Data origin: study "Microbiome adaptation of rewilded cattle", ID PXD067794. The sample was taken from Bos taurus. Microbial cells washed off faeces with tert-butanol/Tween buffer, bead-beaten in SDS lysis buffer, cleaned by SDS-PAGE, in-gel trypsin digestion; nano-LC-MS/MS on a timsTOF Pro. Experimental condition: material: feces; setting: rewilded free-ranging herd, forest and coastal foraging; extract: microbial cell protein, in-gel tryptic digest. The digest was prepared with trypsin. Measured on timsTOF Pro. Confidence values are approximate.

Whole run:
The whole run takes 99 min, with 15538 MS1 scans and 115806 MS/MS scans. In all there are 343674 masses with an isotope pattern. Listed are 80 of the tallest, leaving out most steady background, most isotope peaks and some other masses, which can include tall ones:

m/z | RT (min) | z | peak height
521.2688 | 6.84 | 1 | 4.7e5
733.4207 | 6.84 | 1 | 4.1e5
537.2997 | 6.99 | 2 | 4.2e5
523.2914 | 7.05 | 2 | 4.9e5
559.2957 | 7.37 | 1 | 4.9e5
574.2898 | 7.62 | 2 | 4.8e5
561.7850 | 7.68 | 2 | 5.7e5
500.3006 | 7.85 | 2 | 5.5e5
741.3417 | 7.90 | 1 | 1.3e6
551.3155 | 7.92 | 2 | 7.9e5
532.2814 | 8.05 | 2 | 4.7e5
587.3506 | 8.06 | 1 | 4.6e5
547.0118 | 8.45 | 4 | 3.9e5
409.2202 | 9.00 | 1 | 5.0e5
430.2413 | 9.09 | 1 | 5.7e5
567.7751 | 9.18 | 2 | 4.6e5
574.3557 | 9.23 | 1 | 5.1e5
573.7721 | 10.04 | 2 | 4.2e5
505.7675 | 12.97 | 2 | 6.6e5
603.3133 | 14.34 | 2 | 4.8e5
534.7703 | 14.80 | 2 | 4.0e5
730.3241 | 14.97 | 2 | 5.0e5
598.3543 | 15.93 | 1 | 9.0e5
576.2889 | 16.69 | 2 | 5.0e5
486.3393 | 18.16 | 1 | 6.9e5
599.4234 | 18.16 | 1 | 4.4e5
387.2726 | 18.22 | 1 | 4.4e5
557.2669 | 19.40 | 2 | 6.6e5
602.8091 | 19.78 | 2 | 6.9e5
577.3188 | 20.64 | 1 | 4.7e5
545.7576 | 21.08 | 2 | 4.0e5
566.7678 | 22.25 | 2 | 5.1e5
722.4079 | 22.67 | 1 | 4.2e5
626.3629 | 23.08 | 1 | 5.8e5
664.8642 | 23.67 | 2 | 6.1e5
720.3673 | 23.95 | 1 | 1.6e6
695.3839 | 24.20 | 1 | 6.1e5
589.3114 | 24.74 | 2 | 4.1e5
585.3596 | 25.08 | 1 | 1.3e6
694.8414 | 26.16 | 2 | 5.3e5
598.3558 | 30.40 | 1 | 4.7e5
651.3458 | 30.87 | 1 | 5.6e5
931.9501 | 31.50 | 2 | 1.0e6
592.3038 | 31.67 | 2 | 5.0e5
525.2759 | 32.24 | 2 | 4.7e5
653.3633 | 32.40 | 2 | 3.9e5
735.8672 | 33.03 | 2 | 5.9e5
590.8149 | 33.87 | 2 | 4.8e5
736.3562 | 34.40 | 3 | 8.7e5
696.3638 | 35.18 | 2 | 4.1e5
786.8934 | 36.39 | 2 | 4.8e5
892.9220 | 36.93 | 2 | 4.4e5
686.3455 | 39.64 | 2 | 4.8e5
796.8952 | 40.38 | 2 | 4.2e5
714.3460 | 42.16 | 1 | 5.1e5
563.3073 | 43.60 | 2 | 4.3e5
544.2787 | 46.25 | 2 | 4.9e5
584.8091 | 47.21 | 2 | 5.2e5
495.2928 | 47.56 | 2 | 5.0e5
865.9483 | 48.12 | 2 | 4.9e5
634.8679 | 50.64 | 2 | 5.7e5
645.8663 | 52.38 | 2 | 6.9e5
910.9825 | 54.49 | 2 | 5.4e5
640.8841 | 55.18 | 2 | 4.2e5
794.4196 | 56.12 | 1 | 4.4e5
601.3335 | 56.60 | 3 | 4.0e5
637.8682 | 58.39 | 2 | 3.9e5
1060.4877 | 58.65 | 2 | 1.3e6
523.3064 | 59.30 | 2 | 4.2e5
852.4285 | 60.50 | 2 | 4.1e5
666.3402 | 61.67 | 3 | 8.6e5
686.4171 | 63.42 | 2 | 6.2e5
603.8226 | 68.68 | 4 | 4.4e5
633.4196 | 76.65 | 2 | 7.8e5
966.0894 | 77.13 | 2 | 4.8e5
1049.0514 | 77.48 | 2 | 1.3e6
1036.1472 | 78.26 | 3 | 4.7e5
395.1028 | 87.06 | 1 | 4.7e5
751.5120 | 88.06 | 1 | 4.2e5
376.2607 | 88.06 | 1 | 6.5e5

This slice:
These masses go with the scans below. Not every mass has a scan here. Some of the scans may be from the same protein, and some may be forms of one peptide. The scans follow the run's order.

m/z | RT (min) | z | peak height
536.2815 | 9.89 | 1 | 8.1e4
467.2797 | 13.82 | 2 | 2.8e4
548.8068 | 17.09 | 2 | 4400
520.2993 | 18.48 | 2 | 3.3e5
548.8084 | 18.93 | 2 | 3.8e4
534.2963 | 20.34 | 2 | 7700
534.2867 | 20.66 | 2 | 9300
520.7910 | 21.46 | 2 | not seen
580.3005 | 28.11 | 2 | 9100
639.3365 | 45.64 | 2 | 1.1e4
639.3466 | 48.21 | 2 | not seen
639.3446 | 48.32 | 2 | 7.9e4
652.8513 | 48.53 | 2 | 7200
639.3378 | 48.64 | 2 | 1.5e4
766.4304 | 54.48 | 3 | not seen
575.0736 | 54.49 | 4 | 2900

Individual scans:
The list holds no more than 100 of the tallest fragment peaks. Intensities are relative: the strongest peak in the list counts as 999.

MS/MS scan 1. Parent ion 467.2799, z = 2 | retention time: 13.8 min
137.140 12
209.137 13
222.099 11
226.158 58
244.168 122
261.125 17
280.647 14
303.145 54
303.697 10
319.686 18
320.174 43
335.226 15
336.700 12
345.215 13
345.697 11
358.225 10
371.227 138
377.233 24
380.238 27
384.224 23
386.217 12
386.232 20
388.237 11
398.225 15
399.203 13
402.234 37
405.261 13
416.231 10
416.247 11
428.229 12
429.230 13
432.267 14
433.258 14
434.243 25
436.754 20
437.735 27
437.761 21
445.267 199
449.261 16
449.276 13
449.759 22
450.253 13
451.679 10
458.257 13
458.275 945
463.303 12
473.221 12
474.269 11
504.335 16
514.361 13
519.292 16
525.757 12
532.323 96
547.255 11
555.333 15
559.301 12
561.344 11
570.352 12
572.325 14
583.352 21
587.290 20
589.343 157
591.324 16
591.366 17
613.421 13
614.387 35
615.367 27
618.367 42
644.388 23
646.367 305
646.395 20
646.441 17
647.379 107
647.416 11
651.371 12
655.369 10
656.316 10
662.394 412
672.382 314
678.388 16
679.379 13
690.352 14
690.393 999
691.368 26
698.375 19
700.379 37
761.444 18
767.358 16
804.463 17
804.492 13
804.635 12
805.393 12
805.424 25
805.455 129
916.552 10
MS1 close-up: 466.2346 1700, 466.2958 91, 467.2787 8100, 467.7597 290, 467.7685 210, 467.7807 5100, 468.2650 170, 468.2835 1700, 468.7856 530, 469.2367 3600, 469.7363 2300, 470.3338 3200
Potential peptides: {"YRLVGTPK": "secure, 98%"}
From: PRG3 protein (PRG3, A4IFV9)
Annotation: 244.168 (y2), 303.145 (b2-17), 320.174 (b2), 336.700 (b6-18^2+), 345.215 (y3), 345.697 (b6^2+), 371.227 (int(LVGT)), 377.233 (y7-17^2+), 384.224 (y4-18), 402.234 (y4), 405.261 (a3), 416.231 (b3-17), 433.258 (b3), 458.275 (precursor-18^2+), 532.323 (b4), 572.325 (b5-17), 589.343 (b5), 614.387 (y6), 662.394 (a6), 672.382 (b6-18), 690.393 (b6)

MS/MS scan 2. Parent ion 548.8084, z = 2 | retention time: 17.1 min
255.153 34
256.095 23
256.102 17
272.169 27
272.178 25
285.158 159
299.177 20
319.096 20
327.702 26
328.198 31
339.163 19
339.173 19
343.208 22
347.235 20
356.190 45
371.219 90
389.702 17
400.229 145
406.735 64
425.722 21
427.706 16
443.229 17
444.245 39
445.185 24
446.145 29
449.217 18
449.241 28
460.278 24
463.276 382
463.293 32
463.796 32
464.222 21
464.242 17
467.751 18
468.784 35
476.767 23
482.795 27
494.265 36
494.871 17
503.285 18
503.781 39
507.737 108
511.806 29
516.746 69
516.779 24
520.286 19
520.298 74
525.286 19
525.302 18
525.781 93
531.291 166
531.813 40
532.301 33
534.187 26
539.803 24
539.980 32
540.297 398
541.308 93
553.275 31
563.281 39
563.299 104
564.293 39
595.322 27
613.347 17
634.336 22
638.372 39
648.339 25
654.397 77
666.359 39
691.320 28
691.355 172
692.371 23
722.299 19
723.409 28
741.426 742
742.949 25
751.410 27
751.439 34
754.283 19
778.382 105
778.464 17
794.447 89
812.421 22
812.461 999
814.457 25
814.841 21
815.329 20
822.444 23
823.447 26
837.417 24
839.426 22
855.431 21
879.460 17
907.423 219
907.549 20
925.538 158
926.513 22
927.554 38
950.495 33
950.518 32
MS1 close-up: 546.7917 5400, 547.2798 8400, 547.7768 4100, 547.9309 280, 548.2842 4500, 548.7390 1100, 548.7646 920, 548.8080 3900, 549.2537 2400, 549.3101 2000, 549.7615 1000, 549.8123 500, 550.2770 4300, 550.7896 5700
Potential peptides: {"GNLASIH[Carbamidomethyl]SLK": "probable, 90%"}
From: PRG3 protein (PRG3, A4IFV9)
Annotation: 285.158 (b3), 327.702 (y5^2+), 328.198 (a4), 339.163 (b4-17), 347.235 (y3), 356.190 (b4), 371.219 (y6^2+), 406.735 (y7^2+), 443.229 (b5), 463.276 (y8^2+), 520.298 (y9^2+), 539.803 (precursor-18^2+), 540.297 (precursor-17^2+), 541.308 (y4), 654.397 (y5), 723.409 (y6-18), 741.426 (y6), 794.447 (y7-18), 812.461 (y7), 837.417 (b8), 907.549 (y8-18), 925.538 (y8), 950.495 (b9)

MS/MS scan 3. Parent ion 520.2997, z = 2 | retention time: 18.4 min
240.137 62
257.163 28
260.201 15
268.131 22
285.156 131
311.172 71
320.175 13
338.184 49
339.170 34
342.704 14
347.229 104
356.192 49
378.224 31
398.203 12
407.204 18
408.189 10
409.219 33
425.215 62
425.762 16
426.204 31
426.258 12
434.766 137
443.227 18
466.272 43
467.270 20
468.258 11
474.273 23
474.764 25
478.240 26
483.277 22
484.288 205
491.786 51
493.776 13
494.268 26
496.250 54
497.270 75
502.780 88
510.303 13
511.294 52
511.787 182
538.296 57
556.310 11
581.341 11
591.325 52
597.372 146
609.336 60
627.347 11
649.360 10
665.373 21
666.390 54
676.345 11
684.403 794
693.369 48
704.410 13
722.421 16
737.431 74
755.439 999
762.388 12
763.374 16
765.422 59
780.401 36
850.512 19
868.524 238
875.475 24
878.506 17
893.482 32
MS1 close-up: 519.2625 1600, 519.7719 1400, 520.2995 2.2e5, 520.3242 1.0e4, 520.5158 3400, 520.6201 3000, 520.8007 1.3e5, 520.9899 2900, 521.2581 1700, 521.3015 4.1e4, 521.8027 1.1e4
Relative to scan 2, the neutral mass is about 57.02 Da lighter. Shared peaks include scan 2's b3, b4, b5 and y3. Shifted by that mass: that scan's b8 to 780.401, b9 to 893.482, y4 to 484.288, y5 to 597.372, y6 to 684.403.
Potential peptides: {"GNLASIHSLK": "secure, 99%"}
From: PRG3 protein (PRG3, A4IFV9)
Annotation: 257.163 (a3), 268.131 (b3-17), 285.156 (b3), 338.184 (b4-18), 339.170 (b4-17), 342.704 (y6^2+), 347.229 (y3), 356.192 (b4), 378.224 (y7^2+), 409.219 (int(ASIH)), 425.215 (b5-18), 425.762 (y8-18^2+), 434.766 (y8^2+), 443.227 (b5), 466.272 (y4-18), 483.277 (y9-17^2+), 484.288 (y4), 491.786 (y9^2+), 511.294 (precursor-18^2+), 511.787 (precursor-17^2+), 538.296 (b6-18), 556.310 (b6), 597.372 (y5), 665.373 (a7), 666.390 (y6-18), 676.345 (b7-17), 684.403 (y6), 693.369 (b7), 737.431 (y7-18), 755.439 (y7), 762.388 (b8-18), 763.374 (b8-17), 780.401 (b8), 850.512 (y8-18), 868.524 (y8), 875.475 (b9-18), 893.482 (b9)

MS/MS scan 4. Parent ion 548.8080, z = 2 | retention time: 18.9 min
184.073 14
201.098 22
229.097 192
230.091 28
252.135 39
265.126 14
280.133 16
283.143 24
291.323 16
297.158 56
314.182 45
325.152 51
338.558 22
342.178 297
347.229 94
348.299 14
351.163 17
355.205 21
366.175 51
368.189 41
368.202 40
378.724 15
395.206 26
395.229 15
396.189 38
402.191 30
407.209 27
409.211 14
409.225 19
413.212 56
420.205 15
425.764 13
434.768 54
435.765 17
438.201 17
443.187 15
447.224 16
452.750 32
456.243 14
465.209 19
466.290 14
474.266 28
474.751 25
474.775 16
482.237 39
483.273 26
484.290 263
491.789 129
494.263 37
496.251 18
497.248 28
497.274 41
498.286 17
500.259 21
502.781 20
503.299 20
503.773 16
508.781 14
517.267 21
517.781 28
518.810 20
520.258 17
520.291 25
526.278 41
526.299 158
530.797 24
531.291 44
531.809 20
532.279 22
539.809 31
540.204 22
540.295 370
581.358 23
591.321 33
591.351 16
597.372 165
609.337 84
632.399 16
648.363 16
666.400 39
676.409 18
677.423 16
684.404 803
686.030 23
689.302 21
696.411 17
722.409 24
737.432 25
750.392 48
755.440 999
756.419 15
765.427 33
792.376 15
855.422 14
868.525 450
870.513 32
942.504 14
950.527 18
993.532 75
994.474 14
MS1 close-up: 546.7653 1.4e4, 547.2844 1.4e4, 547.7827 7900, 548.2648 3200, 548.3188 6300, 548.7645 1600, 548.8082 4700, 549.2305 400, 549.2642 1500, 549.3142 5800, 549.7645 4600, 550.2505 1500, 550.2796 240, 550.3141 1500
Relative to scan 3, the neutral mass is about 57.02 Da heavier. The peaks in common include scan 3's y3, y4, y5, y6, y7, y8, y8^2+ and y9^2+. Moved by the same mass: that scan's b3 to 342.178, b4 to 413.212, b7 to 750.392.
Potential peptides: {"[Carbamidomethyl]-GNLASIHSLK": "uncertain, 55%", "other": "uncertain, 45%"}
From: PRG3 protein (PRG3, A4IFV9), if the peptide is right
Annotation: 201.098 (a2), 229.097 (b2), 314.182 (a3), 325.152 (b3-17), 342.178 (b3), 347.229 (y3), 395.206 (b4-18), 396.189 (b4-17), 413.212 (b4), 425.764 (y8-18^2+), 434.768 (y8^2+), 482.237 (b5-18), 483.273 (y9-17^2+), 484.290 (y4), 491.789 (y9^2+), 539.809 (precursor-18^2+), 540.295 (precursor-17^2+), 597.372 (y5), 666.400 (y6-18), 684.404 (y6), 737.432 (y7-18), 750.392 (b7), 755.440 (y7), 868.525 (y8)

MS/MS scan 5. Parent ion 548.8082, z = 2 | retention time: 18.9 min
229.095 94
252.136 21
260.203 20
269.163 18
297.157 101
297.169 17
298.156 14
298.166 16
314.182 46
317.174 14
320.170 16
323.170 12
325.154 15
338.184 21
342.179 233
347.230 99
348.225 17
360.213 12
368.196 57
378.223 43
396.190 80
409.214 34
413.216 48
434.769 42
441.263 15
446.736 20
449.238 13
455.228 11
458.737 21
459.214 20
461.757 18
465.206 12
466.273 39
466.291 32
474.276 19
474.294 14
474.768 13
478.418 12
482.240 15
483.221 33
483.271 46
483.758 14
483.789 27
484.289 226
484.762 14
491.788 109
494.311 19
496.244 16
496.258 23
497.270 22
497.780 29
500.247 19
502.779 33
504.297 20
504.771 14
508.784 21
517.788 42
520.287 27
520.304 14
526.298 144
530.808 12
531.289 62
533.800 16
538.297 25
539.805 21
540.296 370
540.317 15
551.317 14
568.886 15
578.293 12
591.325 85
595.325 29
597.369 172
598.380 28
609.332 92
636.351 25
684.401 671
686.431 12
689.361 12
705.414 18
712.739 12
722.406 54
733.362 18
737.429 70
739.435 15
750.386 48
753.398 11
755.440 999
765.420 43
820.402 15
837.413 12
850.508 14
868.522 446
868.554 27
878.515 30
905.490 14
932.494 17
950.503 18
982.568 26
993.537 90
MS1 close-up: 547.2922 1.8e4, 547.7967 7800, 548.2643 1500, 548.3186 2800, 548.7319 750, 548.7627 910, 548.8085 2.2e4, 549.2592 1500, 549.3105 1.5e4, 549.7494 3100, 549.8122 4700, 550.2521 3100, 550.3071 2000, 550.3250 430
The same precursor as scan 2, but 2 min later. A modification may sit on another residue here, which would move the fragments between the two sites. Shared peaks include scan 2's b8, b9 and y3.
Potential peptides: {"[Carbamidomethyl]-GNLASIHSLK": "favoured, 75%", "other": "outside chance, 25%"}
From: PRG3 protein (PRG3, A4IFV9), if the peptide is right
Annotation: 229.095 (b2), 314.182 (a3), 320.170 (int(SIH-18)), 325.154 (b3-17), 338.184 (int(SIH)), 342.179 (b3), 347.230 (y3), 378.223 (y7^2+), 396.190 (b4-17), 413.216 (b4), 434.769 (y8^2+), 466.273 (y4-18), 482.240 (b5-18), 483.221 (b5-17), 483.271 (y9-17^2+), 484.289 (y4), 491.788 (y9^2+), 500.247 (b5), 539.805 (precursor-18^2+), 540.296 (precursor-17^2+), 595.325 (b6-18), 597.369 (y5), 684.401 (y6), 733.362 (b7-17), 737.429 (y7-18), 750.386 (b7), 755.440 (y7), 820.402 (b8-17), 837.413 (b8), 850.508 (y8-18), 868.522 (y8), 932.494 (b9-18), 950.503 (b9), 982.568 (y9)

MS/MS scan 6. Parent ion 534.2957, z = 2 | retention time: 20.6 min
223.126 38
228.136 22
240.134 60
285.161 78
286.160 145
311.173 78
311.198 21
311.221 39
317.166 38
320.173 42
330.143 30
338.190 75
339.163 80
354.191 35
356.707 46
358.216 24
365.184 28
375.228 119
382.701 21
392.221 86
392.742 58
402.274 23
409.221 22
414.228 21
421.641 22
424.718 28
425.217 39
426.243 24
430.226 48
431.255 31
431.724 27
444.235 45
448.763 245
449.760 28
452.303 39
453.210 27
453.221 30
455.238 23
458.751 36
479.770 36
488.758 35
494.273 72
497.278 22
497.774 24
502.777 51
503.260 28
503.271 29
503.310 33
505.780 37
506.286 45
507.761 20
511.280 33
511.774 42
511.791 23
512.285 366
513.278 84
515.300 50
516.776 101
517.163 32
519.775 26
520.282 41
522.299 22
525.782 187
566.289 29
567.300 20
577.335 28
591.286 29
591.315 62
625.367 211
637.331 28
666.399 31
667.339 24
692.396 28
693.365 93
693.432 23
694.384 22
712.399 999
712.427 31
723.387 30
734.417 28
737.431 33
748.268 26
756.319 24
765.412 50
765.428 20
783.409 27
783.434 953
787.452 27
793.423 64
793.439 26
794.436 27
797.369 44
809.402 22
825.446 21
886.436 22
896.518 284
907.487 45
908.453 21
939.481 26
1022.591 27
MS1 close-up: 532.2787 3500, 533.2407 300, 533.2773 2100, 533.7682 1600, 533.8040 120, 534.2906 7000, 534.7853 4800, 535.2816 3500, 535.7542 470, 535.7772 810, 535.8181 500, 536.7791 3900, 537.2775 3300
Relative to scan 3, the neutral mass is about 27.99 Da heavier. Recurring here: that scan's b7. Moved by the same mass, divided by the ion's charge: scan 3's y3 to 375.228, y4 to 512.285, y5 to 625.367, y6 to 712.399, y6^2+ to 356.707.
Potential peptides: {"GNLASIHS[Formyl]LK": "probable, 85%", "other": "outside chance, 15%"}
From: PRG3 protein (PRG3, A4IFV9)
Annotation: 228.136 (int(NL)), 339.163 (b4-17), 356.707 (y6^2+), 375.228 (y3), 392.221 (y7^2+), 409.221 (int(ASIH)), 425.217 (b5-18), 448.763 (y8^2+), 453.210 (int(SIHS[Formyl])), 494.273 (y4-18), 497.278 (y9-17^2+), 497.774 (y9-17^2+ iso1), 505.780 (y9^2+), 506.286 (y9^2+ iso1), 512.285 (y4), 525.782 (precursor-17^2+), 625.367 (y5), 693.365 (b7), 694.384 (y6-18), 712.399 (y6), 765.428 (y7-18), 783.434 (y7), 896.518 (y8)

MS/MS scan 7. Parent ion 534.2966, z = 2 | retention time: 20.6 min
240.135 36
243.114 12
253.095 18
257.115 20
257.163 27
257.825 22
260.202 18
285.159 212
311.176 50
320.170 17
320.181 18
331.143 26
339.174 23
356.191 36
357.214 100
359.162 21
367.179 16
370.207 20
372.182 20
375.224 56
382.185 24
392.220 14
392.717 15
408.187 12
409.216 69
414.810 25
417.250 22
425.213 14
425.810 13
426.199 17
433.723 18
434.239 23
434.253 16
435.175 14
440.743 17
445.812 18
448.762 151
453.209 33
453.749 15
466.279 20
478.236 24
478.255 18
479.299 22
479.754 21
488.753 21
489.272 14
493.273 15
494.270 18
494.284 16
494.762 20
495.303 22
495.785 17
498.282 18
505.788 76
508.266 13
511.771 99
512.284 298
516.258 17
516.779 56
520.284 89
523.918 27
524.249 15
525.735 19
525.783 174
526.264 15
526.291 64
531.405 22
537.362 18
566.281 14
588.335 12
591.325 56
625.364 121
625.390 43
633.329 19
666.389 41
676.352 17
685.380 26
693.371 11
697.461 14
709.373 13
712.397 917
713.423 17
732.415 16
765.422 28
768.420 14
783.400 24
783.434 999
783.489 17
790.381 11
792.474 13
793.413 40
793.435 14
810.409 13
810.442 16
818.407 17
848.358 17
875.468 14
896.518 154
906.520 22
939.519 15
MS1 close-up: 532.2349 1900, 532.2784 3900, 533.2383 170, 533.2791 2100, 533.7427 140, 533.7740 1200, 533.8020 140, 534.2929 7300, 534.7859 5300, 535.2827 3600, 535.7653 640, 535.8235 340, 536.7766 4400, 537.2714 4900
Same precursor as scan 6 and at about the same time. Shared peaks include scan 6's y4, y5, y6, y7, y7^2+, y8, y8^2+ and y9^2+.
Potential peptides: {"GNLASIHS[Formyl]LK": "probable, 90%"}
From: PRG3 protein (PRG3, A4IFV9)
Annotation: 253.095 (int(HS[Formyl])), 257.163 (a3), 260.202 (y2), 285.159 (b3), 356.191 (b4), 357.214 (y3-18), 375.224 (y3), 392.220 (y7^2+), 409.216 (int(ASIH)), 425.213 (b5-18), 426.199 (b5-17), 448.762 (y8^2+), 453.209 (int(SIHS[Formyl])), 494.270 (y4-18), 505.788 (y9^2+), 512.284 (y4), 525.783 (precursor-17^2+), 625.364 (y5), 676.352 (b7-17), 693.371 (b7), 712.397 (y6), 765.422 (y7-18), 783.434 (y7), 790.381 (b8-18), 896.518 (y8)

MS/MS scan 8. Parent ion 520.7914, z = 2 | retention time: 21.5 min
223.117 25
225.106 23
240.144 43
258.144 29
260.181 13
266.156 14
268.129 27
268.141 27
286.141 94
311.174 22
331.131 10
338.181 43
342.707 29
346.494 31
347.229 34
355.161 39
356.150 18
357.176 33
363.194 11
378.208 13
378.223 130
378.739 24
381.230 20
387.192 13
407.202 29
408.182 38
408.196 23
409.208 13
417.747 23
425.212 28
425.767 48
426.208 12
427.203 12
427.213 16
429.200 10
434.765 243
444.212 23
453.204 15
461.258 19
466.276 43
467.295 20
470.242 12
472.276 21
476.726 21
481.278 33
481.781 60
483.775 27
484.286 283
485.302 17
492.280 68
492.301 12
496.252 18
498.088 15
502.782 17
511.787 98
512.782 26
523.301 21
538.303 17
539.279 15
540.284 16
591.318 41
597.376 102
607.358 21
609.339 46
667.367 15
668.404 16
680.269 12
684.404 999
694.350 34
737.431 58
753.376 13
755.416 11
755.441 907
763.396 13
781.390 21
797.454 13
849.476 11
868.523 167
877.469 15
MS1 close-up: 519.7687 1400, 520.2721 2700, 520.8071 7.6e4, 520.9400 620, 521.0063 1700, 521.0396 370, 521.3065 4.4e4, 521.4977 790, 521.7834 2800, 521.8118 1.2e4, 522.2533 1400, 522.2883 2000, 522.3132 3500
Relative to scan 3, the neutral mass is about 0.98 Da heavier. The peaks in common include scan 3's y4, y5, y6, y6^2+, y7, y7^2+, y8 and y8^2+. Moved by the same mass: scan 3's b3 to 286.141, b4 to 357.176, b5 to 444.212, b7 to 694.350, b8 to 781.390.
Potential peptides: {"GN[Deamidated]LASIHSLK": "secure, 99%"}
From: PRG3 protein (PRG3, A4IFV9)
Annotation: 258.144 (a3), 268.129 (b3-18), 286.141 (b3), 338.181 (int(SIH)), 342.707 (y6^2+), 347.229 (y3), 357.176 (b4), 378.223 (y7^2+), 425.212 (int(SIHS)), 425.767 (y8-18^2+), 434.765 (y8^2+), 444.212 (b5), 466.276 (y4-18), 483.775 (y9-17^2+), 484.286 (y4), 492.280 (y9^2+), 511.787 (precursor-18^2+), 539.279 (b6-18), 597.376 (y5), 667.367 (y6-17), 684.404 (y6), 694.350 (b7), 737.431 (y7-18), 755.441 (y7), 781.390 (b8), 868.523 (y8)

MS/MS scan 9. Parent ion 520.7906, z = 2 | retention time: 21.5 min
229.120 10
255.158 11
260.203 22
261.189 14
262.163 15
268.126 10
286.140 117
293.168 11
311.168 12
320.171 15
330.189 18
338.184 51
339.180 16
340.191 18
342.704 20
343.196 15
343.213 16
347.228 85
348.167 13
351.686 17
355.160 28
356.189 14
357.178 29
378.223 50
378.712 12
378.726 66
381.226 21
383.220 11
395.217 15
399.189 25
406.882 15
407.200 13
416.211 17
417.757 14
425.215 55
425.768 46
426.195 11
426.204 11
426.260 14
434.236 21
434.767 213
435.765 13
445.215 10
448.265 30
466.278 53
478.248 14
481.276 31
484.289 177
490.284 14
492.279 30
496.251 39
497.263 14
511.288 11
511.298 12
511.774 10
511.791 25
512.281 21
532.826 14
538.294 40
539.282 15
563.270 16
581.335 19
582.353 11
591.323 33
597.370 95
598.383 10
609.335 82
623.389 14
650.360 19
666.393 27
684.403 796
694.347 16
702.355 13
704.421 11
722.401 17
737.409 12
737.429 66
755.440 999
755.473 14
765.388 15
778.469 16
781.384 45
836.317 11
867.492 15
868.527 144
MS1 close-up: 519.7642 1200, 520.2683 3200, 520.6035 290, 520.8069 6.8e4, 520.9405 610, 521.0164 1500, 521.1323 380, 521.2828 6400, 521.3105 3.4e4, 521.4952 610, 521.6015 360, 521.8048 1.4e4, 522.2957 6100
The same precursor as scan 8 and at about the same time. Shared peaks include that scan's y5, y6, y6^2+, y7, y7^2+, y8, y8^2+ and y9^2+.
Potential peptides: {"GN[Deamidated]LASIHSLK": "secure, 99%"}
From: PRG3 protein (PRG3, A4IFV9)
Annotation: 229.120 (int(N[Deamidated]L)), 268.126 (b3-18), 286.140 (b3), 320.171 (int(SIH-18)), 338.184 (int(SIH)), 342.704 (y6^2+), 347.228 (y3), 357.178 (b4), 378.223 (y7^2+), 425.215 (int(SIHS)), 425.768 (y8-18^2+), 426.195 (b5-18), 426.260 (y8-17^2+), 434.767 (y8^2+), 466.278 (y4-18), 484.289 (y4), 492.279 (y9^2+), 511.791 (precursor-18^2+), 512.281 (precursor-17^2+), 539.282 (b6-18), 597.370 (y5), 666.393 (y6-18), 684.403 (y6), 694.347 (b7), 737.429 (y7-18), 755.440 (y7), 781.384 (b8), 868.527 (y8)

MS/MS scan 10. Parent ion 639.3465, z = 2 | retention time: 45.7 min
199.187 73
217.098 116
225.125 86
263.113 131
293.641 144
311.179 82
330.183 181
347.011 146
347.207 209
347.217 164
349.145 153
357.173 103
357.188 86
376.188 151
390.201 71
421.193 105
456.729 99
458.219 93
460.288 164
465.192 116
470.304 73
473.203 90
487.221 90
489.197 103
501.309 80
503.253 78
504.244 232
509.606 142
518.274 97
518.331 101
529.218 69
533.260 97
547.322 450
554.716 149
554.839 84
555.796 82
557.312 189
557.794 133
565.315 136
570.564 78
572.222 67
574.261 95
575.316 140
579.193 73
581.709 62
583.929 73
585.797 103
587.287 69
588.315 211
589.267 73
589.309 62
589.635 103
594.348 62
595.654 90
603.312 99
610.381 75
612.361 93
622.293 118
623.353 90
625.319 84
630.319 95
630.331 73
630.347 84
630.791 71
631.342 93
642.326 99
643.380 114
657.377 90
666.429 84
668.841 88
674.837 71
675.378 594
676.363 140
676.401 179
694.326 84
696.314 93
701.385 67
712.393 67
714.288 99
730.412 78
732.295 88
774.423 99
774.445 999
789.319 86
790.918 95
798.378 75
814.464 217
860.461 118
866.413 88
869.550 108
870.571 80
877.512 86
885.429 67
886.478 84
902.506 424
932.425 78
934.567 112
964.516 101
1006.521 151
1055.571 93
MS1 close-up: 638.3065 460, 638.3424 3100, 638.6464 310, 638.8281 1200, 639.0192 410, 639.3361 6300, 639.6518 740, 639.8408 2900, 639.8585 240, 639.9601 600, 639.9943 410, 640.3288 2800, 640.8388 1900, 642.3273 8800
Potential peptides: {"FN[Deamidated]LQVQSLATR": "probable, 95%"}
From: PRG3 protein (PRG3, A4IFV9)
Annotation: 330.183 (y3-17), 347.207 (y3), 376.188 (b3), 460.288 (y4), 487.221 (b4-17), 504.244 (b4), 547.322 (y5), 575.316 (a5), 603.312 (b5), 630.347 (precursor-18^2+), 657.377 (y6-18), 675.378 (y6), 774.445 (y7), 902.506 (y8)

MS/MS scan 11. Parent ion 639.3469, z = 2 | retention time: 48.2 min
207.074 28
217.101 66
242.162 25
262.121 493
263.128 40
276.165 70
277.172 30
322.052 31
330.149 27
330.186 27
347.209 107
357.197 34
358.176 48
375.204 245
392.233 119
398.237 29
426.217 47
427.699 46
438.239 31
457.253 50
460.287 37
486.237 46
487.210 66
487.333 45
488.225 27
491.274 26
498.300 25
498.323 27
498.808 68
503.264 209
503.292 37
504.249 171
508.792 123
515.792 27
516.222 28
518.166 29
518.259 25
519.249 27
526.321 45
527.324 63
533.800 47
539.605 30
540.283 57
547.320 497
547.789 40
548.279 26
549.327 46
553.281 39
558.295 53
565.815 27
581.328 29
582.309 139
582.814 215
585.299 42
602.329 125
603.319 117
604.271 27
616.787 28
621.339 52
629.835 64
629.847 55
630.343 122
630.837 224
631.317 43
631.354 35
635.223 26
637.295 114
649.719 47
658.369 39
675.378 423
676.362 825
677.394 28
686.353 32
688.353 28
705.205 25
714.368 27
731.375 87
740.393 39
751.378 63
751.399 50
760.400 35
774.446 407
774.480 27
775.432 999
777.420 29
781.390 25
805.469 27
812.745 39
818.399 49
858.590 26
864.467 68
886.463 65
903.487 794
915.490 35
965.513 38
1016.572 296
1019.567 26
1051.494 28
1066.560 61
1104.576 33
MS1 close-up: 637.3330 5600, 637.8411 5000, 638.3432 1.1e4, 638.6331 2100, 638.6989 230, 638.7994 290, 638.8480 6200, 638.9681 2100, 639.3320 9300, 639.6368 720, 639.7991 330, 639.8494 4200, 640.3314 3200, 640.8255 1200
The same precursor as scan 10, but 2 min later. A modification may sit on another residue here, which would move the fragments between the two sites. Recurring here: that scan's y3, y4 and y5.
Potential peptides: {"FNLQVQ[Deamidated]SLATR": "probable, 95%"}
From: PRG3 protein (PRG3, A4IFV9)
Annotation: 262.121 (b2), 276.165 (y2), 347.209 (y3), 357.197 (b3-18), 358.176 (b3-17), 375.204 (b3), 460.287 (y4), 486.237 (b4-17), 503.264 (b4), 508.792 (y9^2+), 547.320 (y5), 565.815 (y10^2+), 585.299 (b5-17), 602.329 (b5), 630.343 (precursor-18^2+), 630.837 (precursor-17^2+), 676.362 (y6), 731.375 (b6), 775.432 (y7), 818.399 (b7), 886.463 (y8-17), 903.487 (y8), 1016.572 (y9)

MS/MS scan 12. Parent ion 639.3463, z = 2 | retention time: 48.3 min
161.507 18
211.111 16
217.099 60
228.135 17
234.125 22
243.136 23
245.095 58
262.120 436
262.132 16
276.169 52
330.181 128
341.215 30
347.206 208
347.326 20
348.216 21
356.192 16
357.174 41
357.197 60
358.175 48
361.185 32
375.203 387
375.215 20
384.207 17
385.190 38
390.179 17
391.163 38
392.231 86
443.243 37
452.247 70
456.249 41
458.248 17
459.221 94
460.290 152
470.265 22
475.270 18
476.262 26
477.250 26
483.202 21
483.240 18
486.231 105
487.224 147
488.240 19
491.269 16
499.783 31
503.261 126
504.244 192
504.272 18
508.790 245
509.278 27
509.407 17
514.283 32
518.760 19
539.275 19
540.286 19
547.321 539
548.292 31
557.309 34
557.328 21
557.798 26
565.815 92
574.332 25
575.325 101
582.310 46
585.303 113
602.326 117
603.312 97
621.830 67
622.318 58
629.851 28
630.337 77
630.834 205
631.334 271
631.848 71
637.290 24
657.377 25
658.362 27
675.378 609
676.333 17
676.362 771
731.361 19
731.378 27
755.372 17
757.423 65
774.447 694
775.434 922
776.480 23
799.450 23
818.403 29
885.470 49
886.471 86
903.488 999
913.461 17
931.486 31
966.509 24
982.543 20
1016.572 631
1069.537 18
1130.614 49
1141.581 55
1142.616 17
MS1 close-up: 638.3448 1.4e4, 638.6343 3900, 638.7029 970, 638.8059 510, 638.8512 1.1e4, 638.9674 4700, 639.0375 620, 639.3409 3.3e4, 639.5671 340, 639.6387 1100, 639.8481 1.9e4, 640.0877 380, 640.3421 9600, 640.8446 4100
The same precursor as scan 10, but 3 min later. A modification may sit on another residue here, which would move the fragments between the two sites. The peaks in common include scan 10's b4, b5, y3, y4, y5, y6 and y7.
Potential peptides: {"FNLQ[Deamidated]VQSLATR": "favoured, 80%", "FNLQVQ[Deamidated]SLATR": "outside chance, 15%"}
From: PRG3 protein (PRG3, A4IFV9)
Annotation for the leading candidate: 228.135 (int(NL)), 234.125 (a2), 243.136 (int(LQ[Deamidated])), 245.095 (b2-17), 262.120 (b2), 276.169 (y2), 330.181 (y3-17), 347.206 (y3), 357.174 (int(NLQ[Deamidated])), 358.175 (b3-17), 375.203 (b3), 443.243 (y8-18^2+), 452.247 (y8^2+), 456.249 (int(NLQ[Deamidated]V)), 460.290 (y4), 486.231 (b4-18), 487.224 (b4-17), 499.783 (y9-18^2+), 504.244 (b4), 508.790 (y9^2+), 547.321 (y5), 565.815 (y10^2+), 585.303 (b5-18), 603.312 (b5), 630.337 (precursor-18^2+), 630.834 (precursor-17^2+), 631.334 (precursor-17^2+ iso1), 675.378 (y6), 731.378 (b6), 757.423 (y7-17), 774.447 (y7), 818.403 (b7), 885.470 (y8-18), 886.471 (y8-17), 903.488 (y8), 931.486 (b8), 1016.572 (y9), 1130.614 (y10)

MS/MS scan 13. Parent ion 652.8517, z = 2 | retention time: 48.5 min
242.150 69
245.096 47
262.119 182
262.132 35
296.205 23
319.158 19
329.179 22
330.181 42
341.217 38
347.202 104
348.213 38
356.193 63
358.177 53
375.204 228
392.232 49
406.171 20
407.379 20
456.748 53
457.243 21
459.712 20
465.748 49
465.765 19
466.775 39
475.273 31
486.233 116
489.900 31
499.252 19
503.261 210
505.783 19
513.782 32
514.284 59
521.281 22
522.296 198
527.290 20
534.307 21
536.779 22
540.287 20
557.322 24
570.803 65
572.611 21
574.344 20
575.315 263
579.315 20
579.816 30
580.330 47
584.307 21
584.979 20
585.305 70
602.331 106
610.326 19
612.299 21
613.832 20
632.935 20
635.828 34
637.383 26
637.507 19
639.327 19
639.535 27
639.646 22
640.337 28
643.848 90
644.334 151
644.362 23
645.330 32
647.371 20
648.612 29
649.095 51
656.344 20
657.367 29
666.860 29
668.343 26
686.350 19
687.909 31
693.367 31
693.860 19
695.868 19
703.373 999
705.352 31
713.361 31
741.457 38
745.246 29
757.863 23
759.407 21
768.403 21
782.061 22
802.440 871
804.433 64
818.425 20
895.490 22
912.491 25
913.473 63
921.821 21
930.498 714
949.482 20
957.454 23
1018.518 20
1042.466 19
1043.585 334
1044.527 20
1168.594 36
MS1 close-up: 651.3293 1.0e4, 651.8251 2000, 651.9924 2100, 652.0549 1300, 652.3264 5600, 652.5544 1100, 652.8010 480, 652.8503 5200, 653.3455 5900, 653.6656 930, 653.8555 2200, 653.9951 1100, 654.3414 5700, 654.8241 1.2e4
Compared with scan 11, this peptide measures about 27.01 Da heavier. The peaks in common include that scan's b2, b3, b4, b5 and y3. Shifted by that mass, divided by the ion's charge: scan 11's y6 to 703.373, y7 to 802.440, y8 to 930.498, y9 to 1043.585, y9^2+ to 522.296.
Potential peptides: {"FNLQVQS[Formyl]LATR": "probable, 90%"}
From: PRG3 protein (PRG3, A4IFV9)
Annotation: 242.150 (int(LQ)), 245.096 (b2-17), 262.119 (b2), 330.181 (y3-17), 341.217 (int(LQV)), 347.202 (y3), 356.193 (int(NLQ)), 358.177 (b3-17), 375.204 (b3), 456.748 (y8-18^2+), 457.243 (y8-17^2+), 465.748 (y8^2+), 486.233 (b4-17), 503.261 (b4), 513.782 (y9-17^2+), 522.296 (y9^2+), 570.803 (y10-17^2+), 575.315 (y5), 579.315 (y10^2+), 585.305 (b5-17), 602.331 (b5), 643.848 (precursor-18^2+), 644.334 (precursor-17^2+), 686.350 (y6-17), 703.373 (y6), 713.361 (b6-17), 802.440 (y7), 912.491 (y8-18), 913.473 (y8-17), 930.498 (y8), 1043.585 (y9)

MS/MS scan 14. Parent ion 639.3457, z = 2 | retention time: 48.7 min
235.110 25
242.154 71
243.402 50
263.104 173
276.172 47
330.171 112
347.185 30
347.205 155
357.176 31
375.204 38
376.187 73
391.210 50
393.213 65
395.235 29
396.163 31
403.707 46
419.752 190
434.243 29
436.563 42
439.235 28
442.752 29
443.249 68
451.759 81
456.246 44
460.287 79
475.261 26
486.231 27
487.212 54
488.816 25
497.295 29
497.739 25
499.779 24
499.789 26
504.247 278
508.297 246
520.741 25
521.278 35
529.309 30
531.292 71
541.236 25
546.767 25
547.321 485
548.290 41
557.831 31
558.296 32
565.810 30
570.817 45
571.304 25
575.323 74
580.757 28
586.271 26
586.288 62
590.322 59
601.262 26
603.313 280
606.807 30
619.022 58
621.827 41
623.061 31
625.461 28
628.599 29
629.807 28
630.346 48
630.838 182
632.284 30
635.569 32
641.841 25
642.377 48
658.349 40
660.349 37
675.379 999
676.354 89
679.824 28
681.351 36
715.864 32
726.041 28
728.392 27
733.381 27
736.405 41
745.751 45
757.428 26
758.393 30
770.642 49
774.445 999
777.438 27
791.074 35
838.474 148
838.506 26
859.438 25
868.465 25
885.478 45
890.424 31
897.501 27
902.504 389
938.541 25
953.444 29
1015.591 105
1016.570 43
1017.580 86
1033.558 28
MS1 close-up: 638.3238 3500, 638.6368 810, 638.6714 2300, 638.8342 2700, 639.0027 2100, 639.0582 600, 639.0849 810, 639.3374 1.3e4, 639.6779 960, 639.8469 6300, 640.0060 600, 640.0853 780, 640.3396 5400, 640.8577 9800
The same precursor as scan 10, but 3 min later. The peaks in common include scan 10's b4, b5, y3, y4, y5, y6, y7 and y8.
Potential peptides: {"FN[Deamidated]LQVQSLATR": "secure, 99%"}
From: PRG3 protein (PRG3, A4IFV9)
Annotation: 235.110 (a2), 263.104 (b2), 330.171 (y3-17), 347.205 (y3), 357.176 (int(N[Deamidated]LQ)), 376.187 (b3), 442.752 (y8-18^2+), 443.249 (y8-17^2+), 451.759 (y8^2+), 456.246 (int(N[Deamidated]LQV)), 460.287 (y4), 486.231 (b4-18), 487.212 (b4-17), 499.789 (y9-17^2+), 504.247 (b4), 508.297 (y9^2+), 529.309 (y5-18), 547.321 (y5), 565.810 (y10^2+), 575.323 (a5), 586.288 (b5-17), 603.313 (b5), 630.346 (precursor-18^2+), 630.838 (precursor-17^2+), 658.349 (y6-17), 675.379 (y6), 757.428 (y7-17), 774.445 (y7), 885.478 (y8-17), 902.504 (y8), 1015.591 (y9)

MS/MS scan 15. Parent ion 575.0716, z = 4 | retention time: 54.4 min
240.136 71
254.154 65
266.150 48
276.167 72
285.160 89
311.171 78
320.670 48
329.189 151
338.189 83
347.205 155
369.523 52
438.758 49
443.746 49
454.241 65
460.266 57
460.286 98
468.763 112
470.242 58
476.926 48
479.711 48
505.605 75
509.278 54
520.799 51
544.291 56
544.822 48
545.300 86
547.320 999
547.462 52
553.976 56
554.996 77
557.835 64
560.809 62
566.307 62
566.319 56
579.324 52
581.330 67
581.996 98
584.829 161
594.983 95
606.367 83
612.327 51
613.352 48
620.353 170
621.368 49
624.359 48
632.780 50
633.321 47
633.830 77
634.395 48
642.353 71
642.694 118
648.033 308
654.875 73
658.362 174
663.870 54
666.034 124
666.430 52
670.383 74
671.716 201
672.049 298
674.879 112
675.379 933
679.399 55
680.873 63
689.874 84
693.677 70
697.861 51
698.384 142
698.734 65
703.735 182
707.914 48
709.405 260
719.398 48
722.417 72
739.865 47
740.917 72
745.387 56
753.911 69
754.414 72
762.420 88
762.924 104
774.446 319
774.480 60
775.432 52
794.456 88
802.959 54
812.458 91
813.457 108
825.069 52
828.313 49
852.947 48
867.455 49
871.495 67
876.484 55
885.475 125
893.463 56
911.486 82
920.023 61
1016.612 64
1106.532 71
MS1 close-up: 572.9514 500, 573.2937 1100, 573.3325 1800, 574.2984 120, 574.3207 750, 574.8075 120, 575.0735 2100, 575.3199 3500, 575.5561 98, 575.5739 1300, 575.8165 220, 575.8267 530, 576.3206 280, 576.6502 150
Relative to scan 11, the neutral mass is about 1019.58 Da heavier. Recurring here: that scan's y2, y3, y4 and y5.
Potential peptides: {"GNLASIHSLKFNLQVQSLATR": "secure, 99%"}
From: PRG3 protein (PRG3, A4IFV9)
Annotation: 276.167 (y2), 285.160 (b3), 329.189 (y3-18), 338.189 (y6^2+), 347.205 (y3), 460.286 (y4), 547.320 (y5), 581.330 (y15^3+), 584.829 (b11^2+), 648.033 (y17^3+), 658.362 (y6-17), 671.716 (y18^3+), 672.049 (y18^3+ iso1), 675.379 (y6), 689.874 (b13-17^2+), 698.384 (b13^2+), 709.405 (y19^3+), 753.911 (b14-17^2+), 754.414 (b14-17^2+ iso1), 762.420 (b14^2+), 762.924 (b14^2+ iso1), 774.446 (y7), 794.456 (y14-17^2+), 802.959 (y14^2+), 871.495 (y15^2+), 885.475 (y8-17)

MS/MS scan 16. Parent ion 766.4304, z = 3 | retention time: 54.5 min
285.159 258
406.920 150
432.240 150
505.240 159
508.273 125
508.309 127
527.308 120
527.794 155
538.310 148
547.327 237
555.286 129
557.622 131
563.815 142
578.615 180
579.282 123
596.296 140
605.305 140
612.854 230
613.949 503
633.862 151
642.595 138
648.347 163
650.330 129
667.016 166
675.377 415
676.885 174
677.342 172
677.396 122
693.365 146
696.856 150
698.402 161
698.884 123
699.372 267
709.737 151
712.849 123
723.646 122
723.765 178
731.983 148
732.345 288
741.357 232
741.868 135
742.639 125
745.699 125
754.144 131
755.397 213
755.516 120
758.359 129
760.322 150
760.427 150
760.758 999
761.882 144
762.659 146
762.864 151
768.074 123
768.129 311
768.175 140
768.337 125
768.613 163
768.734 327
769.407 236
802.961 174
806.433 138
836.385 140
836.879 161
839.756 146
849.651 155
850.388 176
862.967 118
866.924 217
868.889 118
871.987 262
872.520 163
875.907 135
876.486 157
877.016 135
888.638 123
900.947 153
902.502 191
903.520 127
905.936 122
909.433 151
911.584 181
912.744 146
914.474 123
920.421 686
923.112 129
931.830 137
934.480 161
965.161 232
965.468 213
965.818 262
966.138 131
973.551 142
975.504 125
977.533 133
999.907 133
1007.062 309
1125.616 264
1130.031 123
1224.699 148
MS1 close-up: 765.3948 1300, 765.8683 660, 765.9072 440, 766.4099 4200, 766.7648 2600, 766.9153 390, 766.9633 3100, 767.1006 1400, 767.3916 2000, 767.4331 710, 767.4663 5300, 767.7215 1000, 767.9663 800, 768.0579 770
Same neutral mass as scan 15, at another charge and at about the same time. Recurring here: that scan's b3, y5, y6 and y14^2+.
Potential peptides: {"GNLASIHSLKFNLQVQSLATR": "probable, 90%"}
From: PRG3 protein (PRG3, A4IFV9)
Annotation: 285.159 (b3), 547.327 (y5), 675.377 (y6), 693.365 (b7), 698.402 (b13^2+), 760.427 (precursor-18^3+), 760.758 (precursor-17^3+), 802.961 (y14^2+), 862.967 (y15-17^2+), 902.502 (y8), 1007.062 (y18^2+)

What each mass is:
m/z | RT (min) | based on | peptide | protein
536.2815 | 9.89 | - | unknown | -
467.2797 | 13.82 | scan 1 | YRLVGTPK | PRG3
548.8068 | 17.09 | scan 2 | GNLASIH[Carbamidomethyl]SLK | PRG3
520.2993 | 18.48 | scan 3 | GNLASIHSLK | PRG3
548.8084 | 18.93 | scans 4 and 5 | [Carbamidomethyl]-GNLASIHSLK (uncertain) | PRG3, if the peptide is right
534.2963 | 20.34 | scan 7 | GNLASIHS[Formyl]LK | PRG3
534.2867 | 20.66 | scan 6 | GNLASIHS[Formyl]LK | PRG3
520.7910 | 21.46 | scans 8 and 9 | GN[Deamidated]LASIHSLK | PRG3
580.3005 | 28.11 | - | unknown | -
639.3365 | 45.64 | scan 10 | FN[Deamidated]LQVQSLATR | PRG3
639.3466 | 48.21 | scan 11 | FNLQVQ[Deamidated]SLATR | PRG3
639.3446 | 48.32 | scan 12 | FNLQ[Deamidated]VQSLATR (site uncertain) | PRG3
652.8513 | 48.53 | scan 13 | FNLQVQS[Formyl]LATR | PRG3
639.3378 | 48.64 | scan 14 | FN[Deamidated]LQVQSLATR | PRG3
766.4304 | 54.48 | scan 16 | GNLASIHSLKFNLQVQSLATR | PRG3
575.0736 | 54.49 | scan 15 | GNLASIHSLKFNLQVQSLATR | PRG3

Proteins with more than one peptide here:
- Scans 1, 2, 3, 6, 7, 8, 9, 10, 11, 12, 13, 14, 15 and 16: 4 peptides of PRG3 protein (PRG3, A4IFV9). These scans cover residues 105-112 and 127-147 of its 218 residues. Scans 4 and 5 may belong here too.